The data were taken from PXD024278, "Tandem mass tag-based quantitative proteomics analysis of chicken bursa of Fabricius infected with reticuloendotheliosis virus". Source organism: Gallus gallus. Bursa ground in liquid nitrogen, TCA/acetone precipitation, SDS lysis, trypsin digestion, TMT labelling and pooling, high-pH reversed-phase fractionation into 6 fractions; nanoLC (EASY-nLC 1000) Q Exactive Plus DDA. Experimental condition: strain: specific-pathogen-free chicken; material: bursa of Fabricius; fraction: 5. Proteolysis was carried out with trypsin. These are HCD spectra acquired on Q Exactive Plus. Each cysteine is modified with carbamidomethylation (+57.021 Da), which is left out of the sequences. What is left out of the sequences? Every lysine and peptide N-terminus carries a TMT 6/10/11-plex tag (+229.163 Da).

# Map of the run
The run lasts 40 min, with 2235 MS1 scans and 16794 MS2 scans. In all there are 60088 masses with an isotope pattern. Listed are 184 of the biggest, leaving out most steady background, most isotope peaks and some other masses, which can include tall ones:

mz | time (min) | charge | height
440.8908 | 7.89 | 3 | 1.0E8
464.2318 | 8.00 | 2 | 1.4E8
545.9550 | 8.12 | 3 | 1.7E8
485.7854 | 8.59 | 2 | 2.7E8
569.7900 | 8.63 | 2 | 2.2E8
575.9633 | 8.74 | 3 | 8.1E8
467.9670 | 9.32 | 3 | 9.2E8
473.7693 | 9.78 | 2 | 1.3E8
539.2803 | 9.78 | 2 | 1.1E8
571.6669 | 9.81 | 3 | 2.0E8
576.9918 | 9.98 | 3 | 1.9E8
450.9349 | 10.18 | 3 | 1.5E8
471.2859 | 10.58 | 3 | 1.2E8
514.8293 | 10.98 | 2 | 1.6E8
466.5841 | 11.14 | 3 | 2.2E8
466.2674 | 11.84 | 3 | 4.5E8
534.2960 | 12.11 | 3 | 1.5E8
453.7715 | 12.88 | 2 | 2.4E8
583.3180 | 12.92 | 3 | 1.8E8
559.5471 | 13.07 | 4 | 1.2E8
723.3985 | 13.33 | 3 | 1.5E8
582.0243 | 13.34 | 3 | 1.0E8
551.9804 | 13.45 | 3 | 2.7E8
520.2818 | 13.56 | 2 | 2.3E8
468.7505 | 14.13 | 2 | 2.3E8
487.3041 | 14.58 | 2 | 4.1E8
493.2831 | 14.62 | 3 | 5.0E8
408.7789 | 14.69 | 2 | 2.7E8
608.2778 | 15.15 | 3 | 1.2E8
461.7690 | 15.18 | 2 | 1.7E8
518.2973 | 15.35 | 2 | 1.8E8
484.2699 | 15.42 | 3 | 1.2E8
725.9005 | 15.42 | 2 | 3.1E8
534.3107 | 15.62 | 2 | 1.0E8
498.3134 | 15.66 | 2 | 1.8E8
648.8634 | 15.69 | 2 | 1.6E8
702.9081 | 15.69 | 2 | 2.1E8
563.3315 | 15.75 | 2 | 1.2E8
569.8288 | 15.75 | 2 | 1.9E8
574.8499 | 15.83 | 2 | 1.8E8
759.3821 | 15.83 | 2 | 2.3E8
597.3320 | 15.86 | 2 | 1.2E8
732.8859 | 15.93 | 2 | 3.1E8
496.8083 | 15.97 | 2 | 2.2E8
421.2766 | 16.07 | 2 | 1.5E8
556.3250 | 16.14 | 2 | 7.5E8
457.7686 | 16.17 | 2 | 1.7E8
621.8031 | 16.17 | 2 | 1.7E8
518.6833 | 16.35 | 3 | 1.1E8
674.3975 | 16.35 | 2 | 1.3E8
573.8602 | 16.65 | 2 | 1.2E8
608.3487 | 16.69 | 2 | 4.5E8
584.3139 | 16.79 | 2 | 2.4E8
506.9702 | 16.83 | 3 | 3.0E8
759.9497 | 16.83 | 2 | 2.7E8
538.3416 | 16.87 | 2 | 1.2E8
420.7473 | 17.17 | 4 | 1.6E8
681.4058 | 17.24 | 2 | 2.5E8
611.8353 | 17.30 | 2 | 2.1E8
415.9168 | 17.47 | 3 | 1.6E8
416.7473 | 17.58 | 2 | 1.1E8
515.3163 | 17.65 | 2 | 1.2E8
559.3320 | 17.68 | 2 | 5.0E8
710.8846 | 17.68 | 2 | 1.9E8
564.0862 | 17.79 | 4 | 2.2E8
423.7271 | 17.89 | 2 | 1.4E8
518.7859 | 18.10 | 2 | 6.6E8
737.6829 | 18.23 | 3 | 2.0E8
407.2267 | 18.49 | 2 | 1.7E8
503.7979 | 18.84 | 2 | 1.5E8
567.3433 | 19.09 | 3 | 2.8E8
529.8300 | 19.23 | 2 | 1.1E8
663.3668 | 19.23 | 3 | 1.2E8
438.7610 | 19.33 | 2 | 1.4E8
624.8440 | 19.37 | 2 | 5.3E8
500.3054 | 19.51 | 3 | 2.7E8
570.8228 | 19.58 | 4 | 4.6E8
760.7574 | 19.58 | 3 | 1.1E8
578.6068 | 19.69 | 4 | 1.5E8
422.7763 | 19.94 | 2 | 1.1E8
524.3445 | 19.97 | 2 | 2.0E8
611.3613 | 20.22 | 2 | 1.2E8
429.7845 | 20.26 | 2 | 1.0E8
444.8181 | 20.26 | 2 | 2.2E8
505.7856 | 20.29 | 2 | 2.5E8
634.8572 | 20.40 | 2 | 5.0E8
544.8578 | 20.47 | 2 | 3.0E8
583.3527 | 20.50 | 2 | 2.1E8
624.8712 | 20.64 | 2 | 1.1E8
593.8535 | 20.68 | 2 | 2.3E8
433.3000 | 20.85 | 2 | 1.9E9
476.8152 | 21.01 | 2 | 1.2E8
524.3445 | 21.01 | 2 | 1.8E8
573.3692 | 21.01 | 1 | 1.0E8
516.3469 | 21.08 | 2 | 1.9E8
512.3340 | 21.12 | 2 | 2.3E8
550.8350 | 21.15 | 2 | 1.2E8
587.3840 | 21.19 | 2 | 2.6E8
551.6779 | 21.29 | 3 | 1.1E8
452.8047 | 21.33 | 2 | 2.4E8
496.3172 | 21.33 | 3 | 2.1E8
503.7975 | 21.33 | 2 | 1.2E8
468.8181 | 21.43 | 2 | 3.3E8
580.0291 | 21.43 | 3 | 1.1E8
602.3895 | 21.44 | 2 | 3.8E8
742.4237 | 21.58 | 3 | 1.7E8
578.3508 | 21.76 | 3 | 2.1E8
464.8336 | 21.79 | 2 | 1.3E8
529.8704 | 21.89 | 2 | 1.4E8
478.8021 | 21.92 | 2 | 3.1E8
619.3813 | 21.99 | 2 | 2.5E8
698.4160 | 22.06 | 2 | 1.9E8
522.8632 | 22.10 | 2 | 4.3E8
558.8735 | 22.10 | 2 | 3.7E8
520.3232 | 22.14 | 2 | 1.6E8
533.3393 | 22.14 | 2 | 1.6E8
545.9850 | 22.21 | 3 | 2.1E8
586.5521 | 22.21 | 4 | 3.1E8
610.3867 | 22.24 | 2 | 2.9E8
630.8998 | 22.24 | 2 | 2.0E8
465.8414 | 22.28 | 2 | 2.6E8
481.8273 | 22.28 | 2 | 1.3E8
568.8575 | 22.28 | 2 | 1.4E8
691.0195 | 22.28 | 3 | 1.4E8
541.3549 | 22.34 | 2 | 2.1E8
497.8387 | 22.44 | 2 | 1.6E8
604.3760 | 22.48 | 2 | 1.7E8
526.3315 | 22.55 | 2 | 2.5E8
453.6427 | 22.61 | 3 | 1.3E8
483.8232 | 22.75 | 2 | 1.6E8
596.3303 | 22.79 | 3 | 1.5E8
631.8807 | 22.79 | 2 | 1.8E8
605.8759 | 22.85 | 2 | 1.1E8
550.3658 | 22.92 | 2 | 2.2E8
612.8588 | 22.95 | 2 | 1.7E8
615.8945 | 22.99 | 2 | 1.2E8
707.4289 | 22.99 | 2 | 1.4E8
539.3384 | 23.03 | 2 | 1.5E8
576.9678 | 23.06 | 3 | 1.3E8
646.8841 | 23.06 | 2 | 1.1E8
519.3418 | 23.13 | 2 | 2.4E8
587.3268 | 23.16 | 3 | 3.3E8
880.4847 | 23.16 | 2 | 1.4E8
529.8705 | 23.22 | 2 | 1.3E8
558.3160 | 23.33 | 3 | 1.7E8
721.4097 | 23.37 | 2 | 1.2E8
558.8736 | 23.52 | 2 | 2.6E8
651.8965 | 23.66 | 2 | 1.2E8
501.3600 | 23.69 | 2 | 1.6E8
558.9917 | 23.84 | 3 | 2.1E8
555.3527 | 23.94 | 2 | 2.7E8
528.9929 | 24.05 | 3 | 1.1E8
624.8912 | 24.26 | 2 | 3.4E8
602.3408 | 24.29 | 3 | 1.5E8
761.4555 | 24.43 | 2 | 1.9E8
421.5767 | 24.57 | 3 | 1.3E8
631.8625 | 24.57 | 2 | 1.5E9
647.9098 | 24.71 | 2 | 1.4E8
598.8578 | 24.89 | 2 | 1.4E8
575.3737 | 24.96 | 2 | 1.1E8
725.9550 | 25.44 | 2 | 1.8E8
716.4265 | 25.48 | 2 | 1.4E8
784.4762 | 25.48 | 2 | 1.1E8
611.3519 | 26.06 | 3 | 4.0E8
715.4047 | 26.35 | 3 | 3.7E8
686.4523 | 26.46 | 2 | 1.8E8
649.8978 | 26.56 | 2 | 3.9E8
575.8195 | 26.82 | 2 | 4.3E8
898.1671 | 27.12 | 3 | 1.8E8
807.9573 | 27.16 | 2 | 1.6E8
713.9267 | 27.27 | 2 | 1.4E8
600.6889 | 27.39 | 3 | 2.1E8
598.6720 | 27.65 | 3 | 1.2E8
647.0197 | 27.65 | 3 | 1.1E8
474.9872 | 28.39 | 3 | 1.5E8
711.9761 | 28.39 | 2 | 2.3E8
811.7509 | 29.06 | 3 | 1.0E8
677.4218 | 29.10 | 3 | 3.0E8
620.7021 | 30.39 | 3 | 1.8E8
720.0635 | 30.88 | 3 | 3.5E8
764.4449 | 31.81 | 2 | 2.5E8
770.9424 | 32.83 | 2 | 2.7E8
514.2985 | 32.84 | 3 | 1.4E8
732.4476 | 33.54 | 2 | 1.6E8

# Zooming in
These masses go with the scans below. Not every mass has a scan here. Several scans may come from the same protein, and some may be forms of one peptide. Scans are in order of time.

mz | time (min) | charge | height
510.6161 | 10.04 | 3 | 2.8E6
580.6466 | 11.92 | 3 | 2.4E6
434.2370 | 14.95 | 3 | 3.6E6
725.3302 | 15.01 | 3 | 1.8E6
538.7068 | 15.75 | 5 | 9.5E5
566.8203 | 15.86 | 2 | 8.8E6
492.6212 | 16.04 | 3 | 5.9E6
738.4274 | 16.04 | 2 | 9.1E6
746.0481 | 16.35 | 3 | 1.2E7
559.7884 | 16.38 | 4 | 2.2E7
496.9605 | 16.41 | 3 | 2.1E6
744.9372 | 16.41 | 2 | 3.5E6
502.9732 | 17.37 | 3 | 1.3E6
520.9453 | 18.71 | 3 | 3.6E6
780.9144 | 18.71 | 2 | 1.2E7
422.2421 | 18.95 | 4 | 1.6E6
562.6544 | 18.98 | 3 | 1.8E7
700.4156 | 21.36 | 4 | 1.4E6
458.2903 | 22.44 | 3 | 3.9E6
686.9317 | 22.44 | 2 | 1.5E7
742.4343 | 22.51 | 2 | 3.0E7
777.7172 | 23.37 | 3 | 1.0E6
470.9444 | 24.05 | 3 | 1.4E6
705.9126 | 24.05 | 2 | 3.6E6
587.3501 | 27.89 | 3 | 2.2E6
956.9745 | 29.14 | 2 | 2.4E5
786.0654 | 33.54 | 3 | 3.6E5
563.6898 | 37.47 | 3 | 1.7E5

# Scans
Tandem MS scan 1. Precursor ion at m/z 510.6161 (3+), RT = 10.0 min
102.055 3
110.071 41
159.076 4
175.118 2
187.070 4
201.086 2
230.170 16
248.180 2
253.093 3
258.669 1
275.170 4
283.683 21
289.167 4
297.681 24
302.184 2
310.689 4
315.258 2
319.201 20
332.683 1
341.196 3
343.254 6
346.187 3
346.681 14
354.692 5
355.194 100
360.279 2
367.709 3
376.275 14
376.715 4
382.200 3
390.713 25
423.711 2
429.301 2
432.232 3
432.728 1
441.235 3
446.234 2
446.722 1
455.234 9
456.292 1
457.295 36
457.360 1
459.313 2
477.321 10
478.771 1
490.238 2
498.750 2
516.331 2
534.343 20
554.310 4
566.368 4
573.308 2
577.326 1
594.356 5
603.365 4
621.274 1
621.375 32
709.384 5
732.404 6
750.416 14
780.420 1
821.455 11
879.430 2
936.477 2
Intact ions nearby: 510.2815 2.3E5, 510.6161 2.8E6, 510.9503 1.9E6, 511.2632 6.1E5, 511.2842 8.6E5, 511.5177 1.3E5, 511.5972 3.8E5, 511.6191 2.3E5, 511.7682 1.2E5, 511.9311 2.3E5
Peptide call: LNHDAESGTK
Certainty: almost certain
From: Cleavage/polyadenylation specificity factor A subunit C-terminal domain-containing protein (LOC121112980, A0A8V0Y4A9)
Explained peaks:
immonium E 102.055
immonium H 110.071
GT internal 159.076
DA internal 187.070
AE internal 201.086
tag ion 230.170
HD internal 253.093
y3-H2O^2 258.669
b3-NH3^2 289.167
b3^2 297.681
y4-H2O^2 302.184
a1 315.258
b1 343.254
b4-H2O^2 346.187
b4-NH3^2 346.681
b4^2 355.194
y1 376.275
b5-NH3^2 382.200
b5^2 390.713
a2 429.301
b6-NH3^2 446.722
b6^2 455.234
b2 457.295
y2-H2O 459.313
y2 477.321
b7-NH3^2 490.238
b7^2 498.750
y3-H2O 516.331
y3 534.343
b3-NH3 577.326
b3 594.356
y4-H2O 603.365
y4 621.375
b4 709.384
y5-H2O 732.404
y5 750.416
b5 780.420
y6 821.455
y7 936.477

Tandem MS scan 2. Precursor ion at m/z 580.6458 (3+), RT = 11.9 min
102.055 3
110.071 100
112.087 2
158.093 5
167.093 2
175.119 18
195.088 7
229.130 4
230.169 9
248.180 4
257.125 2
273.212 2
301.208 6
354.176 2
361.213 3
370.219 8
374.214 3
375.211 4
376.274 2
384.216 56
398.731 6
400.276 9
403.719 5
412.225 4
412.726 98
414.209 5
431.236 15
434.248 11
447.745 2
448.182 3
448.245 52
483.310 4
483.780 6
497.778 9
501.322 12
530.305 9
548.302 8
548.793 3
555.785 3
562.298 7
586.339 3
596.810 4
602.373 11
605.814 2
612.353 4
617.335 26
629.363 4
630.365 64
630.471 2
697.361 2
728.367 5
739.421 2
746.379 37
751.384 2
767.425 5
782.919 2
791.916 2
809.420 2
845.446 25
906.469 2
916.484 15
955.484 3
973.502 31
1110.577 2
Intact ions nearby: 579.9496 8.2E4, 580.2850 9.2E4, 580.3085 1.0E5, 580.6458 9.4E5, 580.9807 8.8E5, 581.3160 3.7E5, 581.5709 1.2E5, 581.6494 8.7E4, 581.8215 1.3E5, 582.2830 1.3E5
Peptide call: AVTEHGAVESVGGAAR
Certainty: almost certain
From: Coiled-coil domain containing 59 (CCDC59, A0A8V0Y7S2)
Explained peaks:
immonium E 102.055
immonium H 110.071
immonium R-NH3 112.087
y1-NH3 158.093
HG-CO internal 167.093
y1 175.119
HG internal 195.088
y2-NH3 229.130
tag ion 230.169
GGAA internal 257.125
a1 273.212
b1 301.208
y4 374.214
b5-H2O^2 375.211
b5^2 384.216
b2 400.276
b6-H2O^2 403.719
b6^2 412.726
y5-NH3 414.209
y5 431.236
b7^2 448.245
b3-H2O 483.310
b8^2 497.778
b3 501.322
y6 530.305
y12^2 555.785
b9^2 562.298
b10-H2O^2 596.810
a4 602.373
b10^2 605.814
b4-H2O 612.353
y7 617.335
b4 630.365
y8-H2O 728.367
y8 746.379
b5 767.425
y9 845.446
y10 916.484
y11 973.502

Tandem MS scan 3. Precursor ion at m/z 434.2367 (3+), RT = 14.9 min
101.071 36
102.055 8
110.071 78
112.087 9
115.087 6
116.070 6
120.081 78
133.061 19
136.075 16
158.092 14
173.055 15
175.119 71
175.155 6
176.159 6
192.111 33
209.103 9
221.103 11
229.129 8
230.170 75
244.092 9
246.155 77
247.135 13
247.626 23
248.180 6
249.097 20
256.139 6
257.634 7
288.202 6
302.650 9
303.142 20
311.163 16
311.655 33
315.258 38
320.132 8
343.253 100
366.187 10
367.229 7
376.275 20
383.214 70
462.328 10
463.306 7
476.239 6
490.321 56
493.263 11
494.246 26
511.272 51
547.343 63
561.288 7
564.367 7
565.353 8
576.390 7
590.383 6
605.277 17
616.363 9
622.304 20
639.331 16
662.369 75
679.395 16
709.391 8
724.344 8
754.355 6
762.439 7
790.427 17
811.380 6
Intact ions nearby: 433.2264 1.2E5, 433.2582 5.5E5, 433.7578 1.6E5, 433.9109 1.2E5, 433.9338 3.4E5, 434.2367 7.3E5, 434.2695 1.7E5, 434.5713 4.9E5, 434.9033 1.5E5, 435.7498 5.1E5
Peptide call: LFGN[+0.9840]QQHAR
Certainty: almost certain
From: Glutathione reductase (GSR, A0A8V0Y3H0)
Explained peaks:
immonium Q 101.071
immonium H 110.071
immonium R-NH3 112.087
immonium F 120.081
y1-NH3 158.092
GN[+0.9840] internal 173.055
y1 175.119
y3^2 192.111
HA internal 209.103
y2-NH3 229.129
tag ion 230.170
N[+0.9840]Q internal 244.092
y2 246.155
y4-NH3^2 247.626
y4^2 256.139
y5-NH3^2 311.655
a1 315.258
b1 343.253
y3-NH3 366.187
y3 383.214
a2 462.328
b2 490.321
y4-H2O 493.263
y4-NH3 494.246
y4 511.272
b3 547.343
y5-NH3 622.304
y5 639.331
b4 662.369
y6 754.355
b5 790.427
y7 811.380

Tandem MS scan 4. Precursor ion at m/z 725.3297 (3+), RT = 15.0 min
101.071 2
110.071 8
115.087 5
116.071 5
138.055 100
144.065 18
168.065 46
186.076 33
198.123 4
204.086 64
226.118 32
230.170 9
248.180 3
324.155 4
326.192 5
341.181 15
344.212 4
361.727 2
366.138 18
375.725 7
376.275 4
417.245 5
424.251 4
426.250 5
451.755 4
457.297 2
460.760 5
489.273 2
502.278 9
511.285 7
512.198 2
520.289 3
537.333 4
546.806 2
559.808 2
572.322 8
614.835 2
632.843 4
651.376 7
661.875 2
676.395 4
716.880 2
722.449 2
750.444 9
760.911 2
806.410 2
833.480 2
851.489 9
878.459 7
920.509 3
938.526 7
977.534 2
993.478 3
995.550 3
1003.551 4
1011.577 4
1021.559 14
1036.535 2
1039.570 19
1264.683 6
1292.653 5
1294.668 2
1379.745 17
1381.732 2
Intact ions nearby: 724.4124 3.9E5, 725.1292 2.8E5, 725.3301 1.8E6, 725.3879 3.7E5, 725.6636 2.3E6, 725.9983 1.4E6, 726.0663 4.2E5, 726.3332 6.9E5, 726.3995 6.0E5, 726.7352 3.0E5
Peptide call: no confident match

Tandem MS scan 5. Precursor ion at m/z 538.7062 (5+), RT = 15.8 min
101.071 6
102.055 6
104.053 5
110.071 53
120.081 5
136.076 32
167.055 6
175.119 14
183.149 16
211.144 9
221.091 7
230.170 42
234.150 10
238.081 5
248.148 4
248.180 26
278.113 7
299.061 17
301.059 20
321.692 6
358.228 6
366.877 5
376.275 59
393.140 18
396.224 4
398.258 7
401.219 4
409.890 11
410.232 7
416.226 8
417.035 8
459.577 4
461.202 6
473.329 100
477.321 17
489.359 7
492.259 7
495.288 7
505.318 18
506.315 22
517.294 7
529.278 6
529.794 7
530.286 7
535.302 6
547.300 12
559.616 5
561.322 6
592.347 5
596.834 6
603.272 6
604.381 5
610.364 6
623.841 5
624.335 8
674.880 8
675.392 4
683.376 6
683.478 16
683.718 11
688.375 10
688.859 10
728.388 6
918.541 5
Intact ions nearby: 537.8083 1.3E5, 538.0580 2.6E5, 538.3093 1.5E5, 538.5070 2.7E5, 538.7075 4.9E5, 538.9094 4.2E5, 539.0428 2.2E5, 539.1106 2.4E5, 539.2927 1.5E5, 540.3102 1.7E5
Peptide call: QHMDKELEEKEVEK with an M+1 precursor
Certainty: almost certain
From: U3 small nucleolar RNA-associated protein 25 homolog (UTP25, Q5ZLG3)
Explained peaks:
immonium Q 101.071
immonium E 102.055
immonium M 104.053
immonium H 110.071
tag ion 230.170
b2^2 248.148
b1 358.228
b5^3 366.877
y1 376.275
b6^3 409.890
b2 495.288
y2 505.318
y3 604.381
y6^2 610.364

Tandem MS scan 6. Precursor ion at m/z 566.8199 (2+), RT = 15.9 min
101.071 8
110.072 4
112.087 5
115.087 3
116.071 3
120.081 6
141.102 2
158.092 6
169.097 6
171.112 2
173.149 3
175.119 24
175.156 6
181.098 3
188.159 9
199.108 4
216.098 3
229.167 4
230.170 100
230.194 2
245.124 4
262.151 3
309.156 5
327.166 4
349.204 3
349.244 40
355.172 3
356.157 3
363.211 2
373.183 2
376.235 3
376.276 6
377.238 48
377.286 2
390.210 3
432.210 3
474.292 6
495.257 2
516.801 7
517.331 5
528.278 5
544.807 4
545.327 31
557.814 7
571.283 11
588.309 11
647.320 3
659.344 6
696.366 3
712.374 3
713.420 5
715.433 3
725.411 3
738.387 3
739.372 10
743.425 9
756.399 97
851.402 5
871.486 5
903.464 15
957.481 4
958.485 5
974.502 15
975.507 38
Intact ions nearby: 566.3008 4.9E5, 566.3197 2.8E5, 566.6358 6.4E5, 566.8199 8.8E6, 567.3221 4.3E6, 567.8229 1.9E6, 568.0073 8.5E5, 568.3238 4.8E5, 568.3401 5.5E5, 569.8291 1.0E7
Peptide call: FPAPTQSR
Certainty: almost certain
From: Galactokinase (GALK1, A0A8V1AMB6)
Explained peaks:
immonium Q 101.071
immonium R-NH3 112.087
immonium F 120.081
PA-CO internal 141.102
y1-NH3 158.092
PA internal 169.097
PT-CO internal 171.112
y1 175.119
PT-H2O internal 181.098
PT internal 199.108
QS internal 216.098
tag ion 230.170
y2-NH3 245.124
y2 262.151
PTQ-H2O internal 309.156
PTQ internal 327.166
a1 349.244
y3-NH3 373.183
b1 377.238
y3 390.210
b2 474.292
PAPTQ internal 495.257
a3 517.331
b3 545.327
p-H2O^2 557.814
y5-NH3 571.283
y5 588.309
y6 659.344
a5 715.433
b5-H2O 725.411
y7-H2O 738.387
y7-NH3 739.372
b5 743.425
y7 756.399
b6 871.486

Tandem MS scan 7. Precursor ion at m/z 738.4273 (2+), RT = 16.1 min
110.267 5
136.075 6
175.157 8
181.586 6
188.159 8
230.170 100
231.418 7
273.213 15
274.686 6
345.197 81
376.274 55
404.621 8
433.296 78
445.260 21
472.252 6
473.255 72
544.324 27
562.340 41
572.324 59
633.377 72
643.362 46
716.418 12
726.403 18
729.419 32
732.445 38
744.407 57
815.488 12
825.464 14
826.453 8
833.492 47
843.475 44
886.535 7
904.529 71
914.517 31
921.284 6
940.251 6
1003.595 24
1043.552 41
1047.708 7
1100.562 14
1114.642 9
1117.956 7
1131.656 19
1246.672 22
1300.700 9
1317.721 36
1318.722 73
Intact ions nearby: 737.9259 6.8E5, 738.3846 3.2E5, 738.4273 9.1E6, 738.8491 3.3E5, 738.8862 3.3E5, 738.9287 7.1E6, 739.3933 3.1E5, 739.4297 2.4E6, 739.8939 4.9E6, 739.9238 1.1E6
Peptide call: DQVATVAEGK
Certainty: almost certain
From: ADP-ribosylation factor GTPase-activating protein 1 (ARFGAP1, A0A8V0ZYJ0)
Explained peaks:
tag ion 230.170
b1 345.197
y1 376.274
y2 433.296
a2 445.260
b2 473.255
a3 544.324
y3 562.340
b3 572.324
y4 633.377
b4 643.362
a5 716.418
b5-H2O 726.403
p-H2O^2 729.419
y5 732.445
b5 744.407
y6-H2O 815.488
b6-H2O 825.464
b6-NH3 826.453
y6 833.492
b6 843.475
y7 904.529
b7 914.517
y8 1003.595
b8 1043.552
y9 1131.656

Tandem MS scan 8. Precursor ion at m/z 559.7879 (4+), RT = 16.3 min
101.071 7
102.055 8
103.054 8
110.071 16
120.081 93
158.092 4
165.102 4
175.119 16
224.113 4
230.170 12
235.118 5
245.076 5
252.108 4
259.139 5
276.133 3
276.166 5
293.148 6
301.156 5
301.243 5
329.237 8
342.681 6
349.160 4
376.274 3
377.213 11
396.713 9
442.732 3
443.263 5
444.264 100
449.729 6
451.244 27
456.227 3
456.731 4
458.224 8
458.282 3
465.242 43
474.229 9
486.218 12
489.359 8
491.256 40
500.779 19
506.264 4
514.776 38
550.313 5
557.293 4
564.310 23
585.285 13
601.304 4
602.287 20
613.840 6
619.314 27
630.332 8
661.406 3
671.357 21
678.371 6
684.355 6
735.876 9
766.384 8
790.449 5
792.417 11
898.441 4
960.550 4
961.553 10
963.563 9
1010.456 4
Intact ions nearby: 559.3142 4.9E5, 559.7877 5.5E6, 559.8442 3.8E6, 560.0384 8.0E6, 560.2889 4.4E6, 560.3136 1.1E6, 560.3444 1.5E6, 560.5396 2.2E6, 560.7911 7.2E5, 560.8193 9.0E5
Peptide call: VDPHNHVVVDEFQNTTR
Certainty: almost certain
From: Glutathione reductase (GSR, A0A8V0Y3H0)
Explained peaks:
immonium Q 101.071
immonium E 102.055
immonium H 110.071
immonium F 120.081
y1-NH3 158.092
y1 175.119
HN-CO internal 224.113
tag ion 230.170
PH internal 235.118
DE internal 245.076
HN internal 252.108
y2-NH3 259.139
FQ internal 276.133
y2 276.166
y5-H2O^2 301.156
a1 301.243
b1 329.237
PHN internal 349.160
y3 377.213
b5^2 396.713
b2 444.264
b6-NH3^2 456.731
b6^2 465.242
y4-NH3 474.229
PHNH internal 486.218
y4 491.256
b7-NH3^2 506.264
b7^2 514.776
b8^2 564.310
PHNHV internal 585.285
y5-H2O 601.304
y5-NH3 602.287
b9^2 613.840
y5 619.314
b10^2 671.357
b4 678.371
PHNHVV internal 684.355
b11^2 735.876
y6 766.384
b5 792.417
y8 1010.456

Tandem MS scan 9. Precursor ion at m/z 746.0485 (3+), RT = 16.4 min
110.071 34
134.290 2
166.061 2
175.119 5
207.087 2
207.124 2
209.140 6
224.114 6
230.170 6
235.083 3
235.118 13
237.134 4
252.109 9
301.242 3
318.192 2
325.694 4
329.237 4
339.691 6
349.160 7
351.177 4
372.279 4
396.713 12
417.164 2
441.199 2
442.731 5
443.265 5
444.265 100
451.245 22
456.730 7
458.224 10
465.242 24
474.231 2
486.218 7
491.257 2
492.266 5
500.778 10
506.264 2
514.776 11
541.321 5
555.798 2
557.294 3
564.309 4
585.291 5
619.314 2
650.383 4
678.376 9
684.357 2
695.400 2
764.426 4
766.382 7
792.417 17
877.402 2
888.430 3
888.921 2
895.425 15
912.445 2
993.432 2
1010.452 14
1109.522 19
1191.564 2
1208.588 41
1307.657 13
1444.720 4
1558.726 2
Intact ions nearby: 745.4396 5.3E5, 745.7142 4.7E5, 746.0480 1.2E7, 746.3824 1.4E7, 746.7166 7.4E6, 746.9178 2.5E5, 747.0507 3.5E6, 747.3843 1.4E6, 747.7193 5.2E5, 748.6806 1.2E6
Same neutral mass as scan 8, at another charge and at about the same time. Shared peaks include that scan's b6^2, b7^2, b8^2, y1, y4, y5, y6 and y8.
Peptide call: VDPHNHVVVDEFQNTTR
Certainty: almost certain
From: Glutathione reductase (GSR, A0A8V0Y3H0)
Explained peaks:
immonium H 110.071
y1 175.119
PH-CO internal 207.124
HV-CO internal 209.140
HN-CO internal 224.114
tag ion 230.170
PH internal 235.118
HV internal 237.134
HN internal 252.109
a1 301.242
b1 329.237
b4^2 339.691
PHN internal 349.160
NHV internal 351.177
b5^2 396.713
b2 444.265
b6-NH3^2 456.730
b6^2 465.242
y4-NH3 474.231
PHNH internal 486.218
y4 491.257
b7-NH3^2 506.264
b7^2 514.776
b3 541.321
b8-NH3^2 555.798
b8^2 564.309
PHNHV internal 585.291
y5 619.314
a4 650.383
b4 678.376
PHNHVV internal 684.357
a5 764.426
y6 766.382
b5 792.417
y15-NH3^2 888.430
y7 895.425
b6-NH3 912.445
y8-NH3 993.432
y8 1010.452
y9 1109.522
y10-NH3 1191.564
y10 1208.588
y11 1307.657
y12 1444.720

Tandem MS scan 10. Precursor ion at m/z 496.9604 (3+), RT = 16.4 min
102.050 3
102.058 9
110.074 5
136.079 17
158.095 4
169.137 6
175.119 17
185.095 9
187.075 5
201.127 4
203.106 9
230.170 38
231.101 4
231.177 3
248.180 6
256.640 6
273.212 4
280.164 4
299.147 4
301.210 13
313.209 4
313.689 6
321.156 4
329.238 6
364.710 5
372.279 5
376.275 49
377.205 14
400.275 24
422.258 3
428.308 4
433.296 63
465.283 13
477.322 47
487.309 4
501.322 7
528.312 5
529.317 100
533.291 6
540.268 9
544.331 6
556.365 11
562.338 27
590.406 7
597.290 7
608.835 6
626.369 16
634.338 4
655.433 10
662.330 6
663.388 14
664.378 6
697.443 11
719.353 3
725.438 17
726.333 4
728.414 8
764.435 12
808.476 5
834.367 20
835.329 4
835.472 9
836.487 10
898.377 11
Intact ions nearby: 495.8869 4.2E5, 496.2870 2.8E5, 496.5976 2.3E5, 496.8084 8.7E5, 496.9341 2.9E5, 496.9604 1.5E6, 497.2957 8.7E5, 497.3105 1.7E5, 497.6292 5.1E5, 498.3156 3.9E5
Peptide call: AVEPVTTEGK
Certainty: almost certain
From: Coiled-coil domain containing 59 (CCDC59, A0A8V0Y7S2)
Explained peaks:
tag ion 230.170
a1 273.212
b1 301.210
a2 372.279
y1 376.275
b2 400.275
y2 433.296
a3 501.322
b3 529.317
y3-H2O 544.331
y3 562.338
b4 626.369
y4 663.388
a5 697.443
b5 725.438
y5 764.435
b6-H2O 808.476

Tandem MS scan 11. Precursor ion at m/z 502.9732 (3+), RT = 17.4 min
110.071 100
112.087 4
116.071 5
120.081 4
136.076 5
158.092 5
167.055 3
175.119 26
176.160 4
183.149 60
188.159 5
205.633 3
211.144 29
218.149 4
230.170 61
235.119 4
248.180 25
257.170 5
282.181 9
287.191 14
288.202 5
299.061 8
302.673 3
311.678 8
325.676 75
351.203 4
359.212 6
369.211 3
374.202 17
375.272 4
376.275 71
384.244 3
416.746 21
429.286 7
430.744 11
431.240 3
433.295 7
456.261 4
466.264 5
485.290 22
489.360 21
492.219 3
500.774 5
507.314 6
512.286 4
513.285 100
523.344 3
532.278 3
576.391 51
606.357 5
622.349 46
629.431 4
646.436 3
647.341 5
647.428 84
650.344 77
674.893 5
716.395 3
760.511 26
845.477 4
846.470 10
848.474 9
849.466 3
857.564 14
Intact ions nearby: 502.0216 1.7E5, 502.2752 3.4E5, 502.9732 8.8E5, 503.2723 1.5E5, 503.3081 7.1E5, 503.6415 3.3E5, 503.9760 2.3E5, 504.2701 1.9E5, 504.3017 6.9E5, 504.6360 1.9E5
Peptide call: GPEHPLASLK
Certainty: almost certain
From: Family with sequence similarity 120 member C (FAM120C, A0A8V1AA09)
Explained peaks:
immonium H 110.071
PL-CO internal 183.149
PL internal 211.144
tag ion 230.170
HP internal 235.119
PLA internal 282.181
b1 287.191
b4^2 325.676
PLAS internal 369.211
b5^2 374.202
y1 376.275
b2 384.244
y6^2 429.286
b6^2 430.744
b7^2 466.264
a3 485.290
y2 489.360
b8-H2O^2 500.774
b3 513.285
y3 576.391
a4 622.349
y4 647.428
b4 650.344
y5 760.511
y6 857.564

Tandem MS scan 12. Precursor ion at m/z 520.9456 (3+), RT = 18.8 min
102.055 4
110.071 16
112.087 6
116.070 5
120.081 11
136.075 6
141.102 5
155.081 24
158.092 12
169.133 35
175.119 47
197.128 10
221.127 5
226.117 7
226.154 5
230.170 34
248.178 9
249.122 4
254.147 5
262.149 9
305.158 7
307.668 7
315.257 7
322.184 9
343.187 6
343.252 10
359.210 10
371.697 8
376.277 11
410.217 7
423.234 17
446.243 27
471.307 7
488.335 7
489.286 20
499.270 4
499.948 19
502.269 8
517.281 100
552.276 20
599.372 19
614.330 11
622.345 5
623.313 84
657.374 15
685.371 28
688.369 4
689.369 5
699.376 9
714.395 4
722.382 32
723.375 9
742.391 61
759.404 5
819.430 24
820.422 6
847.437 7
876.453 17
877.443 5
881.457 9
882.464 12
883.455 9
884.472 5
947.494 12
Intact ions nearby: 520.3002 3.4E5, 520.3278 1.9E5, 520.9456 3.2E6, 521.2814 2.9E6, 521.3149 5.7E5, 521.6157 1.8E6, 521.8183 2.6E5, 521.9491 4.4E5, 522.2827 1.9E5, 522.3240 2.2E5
Peptide call: ESAPAGPVAETFR
Certainty: almost certain
From: Hydroxysteroid dehydrogenase-like protein 2 (HSDL2, A0A8V0XTZ1)
Explained peaks:
immonium E 102.055
immonium R-NH3 112.087
immonium F 120.081
GP internal 155.081
y1-NH3 158.092
PV-CO internal 169.133
y1 175.119
PV internal 197.128
TF-CO internal 221.127
PAG internal 226.117
tag ion 230.170
TF internal 249.122
GPV internal 254.147
y2-NH3 305.158
y2 322.184
b1 359.210
y7^2 410.217
y3 423.234
b2 446.243
a3 489.286
b3-H2O 499.270
b3 517.281
y4 552.276
b4 614.330
y5 623.313
a5 657.374
b5 685.371
a6 714.395
y6 722.382
b6 742.391
y7 819.430
y8 876.453
y9 947.494

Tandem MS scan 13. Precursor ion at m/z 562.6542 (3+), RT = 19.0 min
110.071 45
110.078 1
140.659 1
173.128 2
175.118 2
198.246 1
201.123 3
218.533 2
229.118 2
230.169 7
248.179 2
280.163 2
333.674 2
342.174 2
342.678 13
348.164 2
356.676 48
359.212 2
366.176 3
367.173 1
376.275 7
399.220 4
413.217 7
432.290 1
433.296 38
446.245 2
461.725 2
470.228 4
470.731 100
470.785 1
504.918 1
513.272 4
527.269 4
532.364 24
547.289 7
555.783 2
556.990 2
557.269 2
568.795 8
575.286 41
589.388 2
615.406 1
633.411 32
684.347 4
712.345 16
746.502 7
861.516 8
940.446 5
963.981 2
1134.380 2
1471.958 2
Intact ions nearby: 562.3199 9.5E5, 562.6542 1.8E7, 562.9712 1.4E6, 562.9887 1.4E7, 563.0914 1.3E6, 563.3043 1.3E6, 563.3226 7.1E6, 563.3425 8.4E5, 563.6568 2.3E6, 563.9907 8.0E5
Peptide call: ESEHLDITVGK
Certainty: almost certain
From: Thioredoxin related transmembrane protein 4 (TMX4, A0A8V0Z5Y9)
Explained peaks:
immonium H 110.071
TV-CO internal 173.128
TV internal 201.123
LD internal 229.118
tag ion 230.169
b4^2 356.676
b1 359.212
HLD internal 366.176
y1 376.275
b5^2 413.217
y2 433.296
b2 446.245
b6-H2O^2 461.725
b6^2 470.731
b7^2 527.269
y3 532.364
a3 547.289
b8-H2O^2 568.795
b3 575.286
y4-H2O 615.406
y4 633.411
a4 684.347
b4 712.345
y5 746.502
y6 861.516
b6 940.446

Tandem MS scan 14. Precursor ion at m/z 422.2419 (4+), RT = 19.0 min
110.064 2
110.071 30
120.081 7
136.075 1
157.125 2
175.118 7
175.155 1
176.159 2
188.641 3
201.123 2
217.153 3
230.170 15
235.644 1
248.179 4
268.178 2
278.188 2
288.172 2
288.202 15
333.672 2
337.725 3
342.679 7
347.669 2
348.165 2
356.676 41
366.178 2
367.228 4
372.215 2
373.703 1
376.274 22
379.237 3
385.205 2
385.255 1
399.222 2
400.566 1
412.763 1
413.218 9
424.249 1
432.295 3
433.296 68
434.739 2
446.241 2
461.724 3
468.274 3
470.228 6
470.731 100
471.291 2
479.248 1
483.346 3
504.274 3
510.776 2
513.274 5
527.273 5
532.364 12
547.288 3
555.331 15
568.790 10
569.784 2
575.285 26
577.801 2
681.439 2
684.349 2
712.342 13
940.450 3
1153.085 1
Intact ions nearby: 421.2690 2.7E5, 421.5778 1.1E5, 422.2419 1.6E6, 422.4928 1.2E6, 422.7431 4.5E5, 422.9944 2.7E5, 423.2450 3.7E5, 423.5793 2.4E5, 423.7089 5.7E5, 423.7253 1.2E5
Same neutral mass as scan 13, in a different charge state and at about the same time. Recurring here: that scan's b4^2, b5^2, b6, b6^2, b7^2, y1, y2 and y3.
Peptide call: ESEHLDITVGK
Certainty: almost certain
From: Thioredoxin related transmembrane protein 4 (TMX4, A0A8V0Z5Y9)
Explained peaks:
immonium H 110.071
y1^2 188.641
TV internal 201.123
y2^2 217.153
tag ion 230.170
b4-H2O^2 347.669
b4^2 356.676
HLD internal 366.178
y1 376.274
b5^2 413.218
y2 433.296
b2 446.241
b6-H2O^2 461.724
b6^2 470.731
b7^2 527.273
y3 532.364
a3 547.288
b8-H2O^2 568.790
b3 575.285
b8^2 577.801
a4 684.349
b4 712.342
b6 940.450

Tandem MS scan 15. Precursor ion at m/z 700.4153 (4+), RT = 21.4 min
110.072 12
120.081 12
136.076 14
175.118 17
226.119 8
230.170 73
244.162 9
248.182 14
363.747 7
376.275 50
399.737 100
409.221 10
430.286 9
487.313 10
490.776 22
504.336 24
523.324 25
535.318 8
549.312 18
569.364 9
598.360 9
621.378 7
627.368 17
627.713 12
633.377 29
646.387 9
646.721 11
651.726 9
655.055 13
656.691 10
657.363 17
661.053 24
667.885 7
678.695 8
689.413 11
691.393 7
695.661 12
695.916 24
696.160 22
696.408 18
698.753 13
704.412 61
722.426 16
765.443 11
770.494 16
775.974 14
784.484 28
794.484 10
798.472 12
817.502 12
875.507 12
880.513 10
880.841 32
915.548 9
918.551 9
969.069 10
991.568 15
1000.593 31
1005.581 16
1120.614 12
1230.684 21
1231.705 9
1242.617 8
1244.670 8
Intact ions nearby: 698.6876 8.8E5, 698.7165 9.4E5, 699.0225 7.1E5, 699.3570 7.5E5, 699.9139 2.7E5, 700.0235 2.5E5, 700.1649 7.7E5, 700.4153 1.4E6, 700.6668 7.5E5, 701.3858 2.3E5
Peptide call: no reliable match

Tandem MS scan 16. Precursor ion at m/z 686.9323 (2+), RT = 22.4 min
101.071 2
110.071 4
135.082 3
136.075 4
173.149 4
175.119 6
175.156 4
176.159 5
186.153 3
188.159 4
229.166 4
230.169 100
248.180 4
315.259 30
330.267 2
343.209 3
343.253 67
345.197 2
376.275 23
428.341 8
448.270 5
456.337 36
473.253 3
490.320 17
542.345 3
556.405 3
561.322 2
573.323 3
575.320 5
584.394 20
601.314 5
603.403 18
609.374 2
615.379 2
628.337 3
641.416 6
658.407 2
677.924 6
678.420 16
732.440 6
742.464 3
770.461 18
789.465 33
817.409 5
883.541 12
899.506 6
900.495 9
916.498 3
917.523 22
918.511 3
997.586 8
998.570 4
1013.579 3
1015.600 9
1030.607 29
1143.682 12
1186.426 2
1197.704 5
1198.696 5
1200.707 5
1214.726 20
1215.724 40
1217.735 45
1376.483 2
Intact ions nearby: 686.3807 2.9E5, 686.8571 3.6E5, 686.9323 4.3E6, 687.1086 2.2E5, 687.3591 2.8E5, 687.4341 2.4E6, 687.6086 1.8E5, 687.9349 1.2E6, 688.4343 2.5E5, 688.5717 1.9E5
Peptide call: LIQGELNK
Certainty: almost certain
From: Hydroxysteroid dehydrogenase-like protein 2 (HSDL2, A0A8V0XTZ1)
Explained peaks:
immonium Q 101.071
tag ion 230.169
a1 315.259
b1 343.253
y1 376.275
a2 428.341
b2 456.337
y2 490.320
a3 556.405
b3 584.394
y3 603.403
b4 641.416
p-H2O^2 677.924
p-NH3^2 678.420
y4 732.440
a5 742.464
b5 770.461
y5 789.465
b6 883.541
y6-H2O 899.506
y6-NH3 900.495
y6 917.523
b7 997.586
y7-NH3 1013.579
y7 1030.607

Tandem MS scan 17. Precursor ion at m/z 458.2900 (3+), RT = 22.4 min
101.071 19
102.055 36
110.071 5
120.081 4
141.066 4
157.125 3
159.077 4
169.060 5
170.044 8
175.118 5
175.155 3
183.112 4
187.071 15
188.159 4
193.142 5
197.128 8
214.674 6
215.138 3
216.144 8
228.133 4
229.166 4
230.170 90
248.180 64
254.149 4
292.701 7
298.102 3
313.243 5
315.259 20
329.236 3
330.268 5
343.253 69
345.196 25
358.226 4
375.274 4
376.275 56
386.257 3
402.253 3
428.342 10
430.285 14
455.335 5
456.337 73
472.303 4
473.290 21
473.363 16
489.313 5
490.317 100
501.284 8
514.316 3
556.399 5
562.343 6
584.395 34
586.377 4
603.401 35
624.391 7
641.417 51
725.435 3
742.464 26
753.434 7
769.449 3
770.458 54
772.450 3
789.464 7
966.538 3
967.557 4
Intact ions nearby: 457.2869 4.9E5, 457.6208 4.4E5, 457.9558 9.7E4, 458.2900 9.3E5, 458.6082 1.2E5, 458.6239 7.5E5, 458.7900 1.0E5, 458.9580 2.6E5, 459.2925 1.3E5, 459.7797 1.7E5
Same neutral mass as scan 16, at another charge and at about the same time. Shared peaks include that scan's b2, b3, b4, b5, y1, y2, y3 and y5.
Peptide call: LIQGELNK
Certainty: almost certain
From: Hydroxysteroid dehydrogenase-like protein 2 (HSDL2, A0A8V0XTZ1)
Explained peaks:
immonium Q 101.071
immonium E 102.055
GE-CO internal 159.077
GE-H2O internal 169.060
GE internal 187.071
LN internal 228.133
tag ion 230.170
a1 315.259
b1 343.253
y1 376.275
a2 428.342
b2 456.337
y2-H2O 472.303
y2-NH3 473.290
y2 490.317
a3 556.399
b3 584.395
y3-NH3 586.377
y3 603.401
b4-NH3 624.391
b4 641.417
a5 742.464
b5-NH3 753.434
b5 770.458
y5 789.464

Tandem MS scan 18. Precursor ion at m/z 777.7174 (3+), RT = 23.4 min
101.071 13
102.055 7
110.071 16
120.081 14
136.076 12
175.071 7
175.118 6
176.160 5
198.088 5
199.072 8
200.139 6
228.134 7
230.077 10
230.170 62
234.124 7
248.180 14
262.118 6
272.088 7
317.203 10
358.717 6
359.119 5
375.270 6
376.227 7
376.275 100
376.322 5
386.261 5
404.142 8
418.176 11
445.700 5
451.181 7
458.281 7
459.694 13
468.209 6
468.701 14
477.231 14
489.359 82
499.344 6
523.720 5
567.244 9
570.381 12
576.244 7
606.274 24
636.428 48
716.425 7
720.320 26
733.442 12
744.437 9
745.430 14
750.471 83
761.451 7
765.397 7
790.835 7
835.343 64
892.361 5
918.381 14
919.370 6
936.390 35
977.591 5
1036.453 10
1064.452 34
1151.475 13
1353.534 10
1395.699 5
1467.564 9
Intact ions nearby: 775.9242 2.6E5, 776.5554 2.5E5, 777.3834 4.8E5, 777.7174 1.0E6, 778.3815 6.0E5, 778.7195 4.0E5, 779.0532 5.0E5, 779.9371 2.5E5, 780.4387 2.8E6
Peptide call: SCENDTQSSDNINFLK with an M+1 precursor
Certainty: almost certain
From: phosphatidylinositol-3,4,5-trisphosphate 5-phosphatase (INPPL1A, A0A8V0X4G9)
Explained peaks:
immonium Q 101.071
immonium E 102.055
immonium F 120.081
SS internal 175.071
NI-CO internal 200.139
NI internal 228.134
ND internal 230.077
tag ion 230.170
NF-CO internal 234.124
NF internal 262.118
b1 317.203
END internal 359.119
y1 376.275
SSDN internal 404.142
b2 477.231
y2 489.359
b3 606.274
y3 636.428
b4 720.320
y4-NH3 733.442
y4 750.471
b5 835.343
b6-H2O 918.381
b6-NH3 919.370
b6 936.390
y6 977.591
a7 1036.453
b7 1064.452
b8 1151.475
b10 1353.534
b11 1467.564

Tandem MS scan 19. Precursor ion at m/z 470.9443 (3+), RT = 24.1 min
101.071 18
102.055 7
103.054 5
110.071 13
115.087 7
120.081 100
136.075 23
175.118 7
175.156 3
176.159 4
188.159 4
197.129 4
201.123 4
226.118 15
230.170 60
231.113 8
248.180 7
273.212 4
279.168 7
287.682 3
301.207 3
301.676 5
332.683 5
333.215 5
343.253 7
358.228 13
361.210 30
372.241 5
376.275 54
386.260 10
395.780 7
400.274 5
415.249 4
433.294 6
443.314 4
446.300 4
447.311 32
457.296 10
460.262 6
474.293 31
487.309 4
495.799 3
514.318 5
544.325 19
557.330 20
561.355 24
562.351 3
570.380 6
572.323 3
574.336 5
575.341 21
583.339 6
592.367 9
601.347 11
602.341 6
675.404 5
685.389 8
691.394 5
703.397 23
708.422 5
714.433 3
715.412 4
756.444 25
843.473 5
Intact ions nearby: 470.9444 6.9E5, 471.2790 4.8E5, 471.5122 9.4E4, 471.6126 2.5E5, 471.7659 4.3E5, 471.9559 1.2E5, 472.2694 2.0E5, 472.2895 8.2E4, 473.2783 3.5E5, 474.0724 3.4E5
Peptide call: MLTQFNAK
Certainty: almost certain
From: Hydroxysteroid dehydrogenase-like protein 2 (HSDL2, A0A8V0XTZ1)
Explained peaks:
immonium Q 101.071
immonium F 120.081
tag ion 230.170
a1 333.215
b1 361.210
y1 376.275
a2 446.300
y2 447.311
y6-H2O^2 460.262
b2 474.293
y3-NH3 544.325
b3-H2O 557.330
y3 561.355
b3 575.341
a4 675.404
b4-H2O 685.389
y4-NH3 691.394
b4 703.397
y4 708.422

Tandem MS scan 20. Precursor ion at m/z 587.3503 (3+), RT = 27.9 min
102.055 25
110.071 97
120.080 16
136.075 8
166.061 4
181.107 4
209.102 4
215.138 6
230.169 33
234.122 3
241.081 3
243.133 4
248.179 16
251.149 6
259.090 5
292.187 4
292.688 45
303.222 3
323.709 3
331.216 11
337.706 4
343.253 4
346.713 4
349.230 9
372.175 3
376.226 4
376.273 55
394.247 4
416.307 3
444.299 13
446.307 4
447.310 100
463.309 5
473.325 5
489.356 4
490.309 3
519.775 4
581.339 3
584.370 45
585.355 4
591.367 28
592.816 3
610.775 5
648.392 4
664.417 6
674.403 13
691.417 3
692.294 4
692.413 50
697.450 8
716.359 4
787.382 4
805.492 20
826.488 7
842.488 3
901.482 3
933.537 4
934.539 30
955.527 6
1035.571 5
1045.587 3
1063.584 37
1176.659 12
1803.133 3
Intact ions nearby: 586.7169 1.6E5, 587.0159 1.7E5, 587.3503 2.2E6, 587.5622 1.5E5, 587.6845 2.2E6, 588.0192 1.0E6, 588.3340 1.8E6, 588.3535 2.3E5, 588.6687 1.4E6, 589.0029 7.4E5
Peptide call: TLFTLEELHAK
Certainty: almost certain
From: Unconventional myosin-Id (MYO1D, A0A8V0ZQP1)
Explained peaks:
immonium E 102.055
immonium H 110.071
immonium F 120.080
HA-CO internal 181.107
HA internal 209.102
TL internal 215.138
tag ion 230.169
EE-H2O internal 241.081
LE internal 243.133
LH internal 251.149
EE internal 259.090
y3^2 292.688
a1 303.222
b1 331.216
y4^2 349.230
LEE internal 372.175
y1 376.273
a2 416.307
b2 444.299
y2 447.310
p-H2O^3 581.339
y3 584.370
b3 591.367
a4 664.417
b4-H2O 674.403
b4 692.413
y4 697.450
b5 805.492
y5 826.488
b6 934.539
y6 955.527
b7 1063.584
b8 1176.659

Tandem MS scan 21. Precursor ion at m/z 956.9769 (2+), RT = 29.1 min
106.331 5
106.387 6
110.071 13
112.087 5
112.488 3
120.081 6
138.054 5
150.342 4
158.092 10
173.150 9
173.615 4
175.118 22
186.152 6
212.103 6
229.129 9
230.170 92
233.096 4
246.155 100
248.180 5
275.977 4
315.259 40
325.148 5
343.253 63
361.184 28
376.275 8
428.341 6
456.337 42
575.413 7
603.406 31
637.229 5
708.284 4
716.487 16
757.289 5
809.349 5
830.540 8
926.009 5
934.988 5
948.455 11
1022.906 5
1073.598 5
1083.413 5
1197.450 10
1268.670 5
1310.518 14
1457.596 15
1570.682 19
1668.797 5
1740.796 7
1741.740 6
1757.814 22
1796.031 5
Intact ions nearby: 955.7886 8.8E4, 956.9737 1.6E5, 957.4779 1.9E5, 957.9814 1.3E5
Peptide call: ILFINNCTMTDDAR
Certainty: almost certain
From: Myosin binding protein C1 (A0A8V0YA44)
Explained peaks:
immonium R-NH3 112.087
immonium F 120.081
y1-NH3 158.092
y1 175.118
y2-NH3 229.129
tag ion 230.170
TM internal 233.096
y2 246.155
a1 315.259
b1 343.253
y3 361.184
a2 428.341
b2 456.337
a3 575.413
b3 603.406
b4 716.487
y7 809.349
b5 830.540
p-NH3^2 948.455
y9 1083.413
y10 1197.450
y12 1457.596
y13 1570.682

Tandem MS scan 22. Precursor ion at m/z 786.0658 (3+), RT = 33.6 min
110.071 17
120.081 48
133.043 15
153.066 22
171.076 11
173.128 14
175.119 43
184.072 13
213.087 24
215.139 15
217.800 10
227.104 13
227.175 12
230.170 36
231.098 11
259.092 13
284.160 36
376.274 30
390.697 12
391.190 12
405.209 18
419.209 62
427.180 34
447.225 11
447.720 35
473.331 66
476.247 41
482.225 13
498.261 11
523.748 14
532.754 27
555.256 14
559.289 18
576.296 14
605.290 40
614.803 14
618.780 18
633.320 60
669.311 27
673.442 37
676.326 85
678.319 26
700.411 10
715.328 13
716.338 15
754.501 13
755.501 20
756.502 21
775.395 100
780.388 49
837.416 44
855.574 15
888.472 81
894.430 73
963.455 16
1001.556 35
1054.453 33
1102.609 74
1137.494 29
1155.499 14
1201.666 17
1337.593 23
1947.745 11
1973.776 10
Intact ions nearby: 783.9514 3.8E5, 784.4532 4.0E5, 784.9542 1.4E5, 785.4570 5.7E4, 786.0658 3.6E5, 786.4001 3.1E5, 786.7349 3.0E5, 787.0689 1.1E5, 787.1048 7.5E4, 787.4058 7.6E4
Peptide call: MTGGGFGGCTVTLLVAEATER
Certainty: almost certain
From: Galactokinase (GALK1, A0A8V1AMB6)
Explained peaks:
immonium F 120.081
immonium C(cam) 133.043
y1 175.119
TE-H2O internal 213.087
TL internal 215.139
LL internal 227.175
tag ion 230.170
TE internal 231.098
y3 405.209
y4 476.247
b4 576.296
y5 605.290
b5 633.320
y6 676.326
y7 775.395
b6 780.388
b7 837.416
y8 888.472
b8 894.430
y9 1001.556
b9 1054.453
y10 1102.609
b10-H2O 1137.494
b10 1155.499
y11 1201.666
b12-H2O 1337.593

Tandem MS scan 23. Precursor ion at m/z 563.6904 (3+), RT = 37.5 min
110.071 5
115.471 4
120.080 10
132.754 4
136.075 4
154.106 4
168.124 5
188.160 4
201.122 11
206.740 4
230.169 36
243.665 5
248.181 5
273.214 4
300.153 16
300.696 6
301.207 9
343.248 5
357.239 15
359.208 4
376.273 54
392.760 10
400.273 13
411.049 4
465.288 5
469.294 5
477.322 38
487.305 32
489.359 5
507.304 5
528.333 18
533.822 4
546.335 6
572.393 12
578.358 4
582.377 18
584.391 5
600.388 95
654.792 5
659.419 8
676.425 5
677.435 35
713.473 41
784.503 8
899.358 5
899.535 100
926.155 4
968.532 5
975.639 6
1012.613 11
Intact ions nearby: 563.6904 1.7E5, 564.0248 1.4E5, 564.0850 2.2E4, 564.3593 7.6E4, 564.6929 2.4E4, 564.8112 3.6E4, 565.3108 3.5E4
Peptide call: AVSIIADLLSTK
Certainty: almost certain
From: Unconventional myosin-Id (MYO1D, A0A8V0ZQP1)
Explained peaks:
SI internal 201.122
tag ion 230.169
a1 273.214
IAD internal 300.153
b1 301.207
y1 376.273
b2 400.273
b3-H2O 469.294
y2 477.322
b3 487.305
y3-H2O 546.335
a4 572.393
b4-H2O 582.377
b4 600.388
y4-H2O 659.419
y4 677.435
b5 713.473
b6 784.503
b7 899.535
b8 1012.613

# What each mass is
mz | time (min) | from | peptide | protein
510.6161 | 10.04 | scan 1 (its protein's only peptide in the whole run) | LNHDAESGTK | Cleavage/polyadenylation specificity factor A subunit C-terminal domain-containing protein (A0A8V0Y4A9) (rests on one peptide)
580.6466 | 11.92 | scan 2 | AVTEHGAVESVGGAAR | CCDC59
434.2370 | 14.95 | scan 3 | LFGN[+0.9840]QQHAR | GSR
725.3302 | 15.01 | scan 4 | unknown | -
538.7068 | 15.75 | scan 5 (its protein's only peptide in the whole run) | QHMDKELEEKEVEK with an M+1 precursor | UTP25 (rests on one peptide)
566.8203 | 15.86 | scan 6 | FPAPTQSR | GALK1
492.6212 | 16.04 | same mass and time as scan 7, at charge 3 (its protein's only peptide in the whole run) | DQVATVAEGK | ARFGAP1 (rests on one peptide)
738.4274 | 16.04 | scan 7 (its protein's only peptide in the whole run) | DQVATVAEGK | ARFGAP1 (rests on one peptide)
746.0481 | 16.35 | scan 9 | VDPHNHVVVDEFQNTTR | GSR
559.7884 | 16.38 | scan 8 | VDPHNHVVVDEFQNTTR | GSR
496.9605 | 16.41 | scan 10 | AVEPVTTEGK | CCDC59
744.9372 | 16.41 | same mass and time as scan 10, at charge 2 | AVEPVTTEGK | CCDC59
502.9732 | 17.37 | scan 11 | GPEHPLASLK | FAM120C
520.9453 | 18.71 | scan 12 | ESAPAGPVAETFR | HSDL2
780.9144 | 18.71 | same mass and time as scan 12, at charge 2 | ESAPAGPVAETFR | HSDL2
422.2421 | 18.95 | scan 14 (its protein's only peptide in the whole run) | ESEHLDITVGK | TMX4 (rests on one peptide)
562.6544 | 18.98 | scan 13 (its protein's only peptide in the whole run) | ESEHLDITVGK | TMX4 (rests on one peptide)
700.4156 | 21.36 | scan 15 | unknown | -
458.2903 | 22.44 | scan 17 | LIQGELNK | HSDL2
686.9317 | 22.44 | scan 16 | LIQGELNK | HSDL2
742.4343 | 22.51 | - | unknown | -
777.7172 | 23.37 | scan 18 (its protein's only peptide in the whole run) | SCENDTQSSDNINFLK with an M+1 precursor | INPPL1A (rests on one peptide)
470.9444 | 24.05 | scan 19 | MLTQFNAK | HSDL2
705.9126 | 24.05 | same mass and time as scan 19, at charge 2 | MLTQFNAK | HSDL2
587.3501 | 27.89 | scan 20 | TLFTLEELHAK | MYO1D
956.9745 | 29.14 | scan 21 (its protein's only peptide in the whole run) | ILFINNCTMTDDAR | Myosin binding protein C1 (A0A8V0YA44) (rests on one peptide)
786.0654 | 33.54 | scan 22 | MTGGGFGGCTVTLLVAEATER | GALK1
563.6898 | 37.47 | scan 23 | AVSIIADLLSTK | MYO1D

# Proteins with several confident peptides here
- Scans 2 and 10: 2 peptides of Coiled-coil domain containing 59 (CCDC59, A0A8V0Y7S2). These scans cover residues 7-22 and 117-126 of its 205 residues.
- Scans 3, 8 and 9: 2 peptides of Glutathione reductase (GSR, A0A8V0Y3H0). These scans cover residues 293-309 and 339-347 of its 464 residues.
- Scans 6 and 22: 2 peptides of Galactokinase (GALK1, A0A8V1AMB6). These scans cover residues 90-97 and 343-363 of its 392 residues.
- Scans 12, 16, 17 and 19: 3 peptides of Hydroxysteroid dehydrogenase-like protein 2 (HSDL2, A0A8V0XTZ1). These scans cover residues 326-346 and 433-440 of its 441 residues.
- Scans 20 and 23: 2 peptides of Unconventional myosin-Id (MYO1D, A0A8V0ZQP1). These scans cover residues 310-321 and 700-710 of its 1020 residues.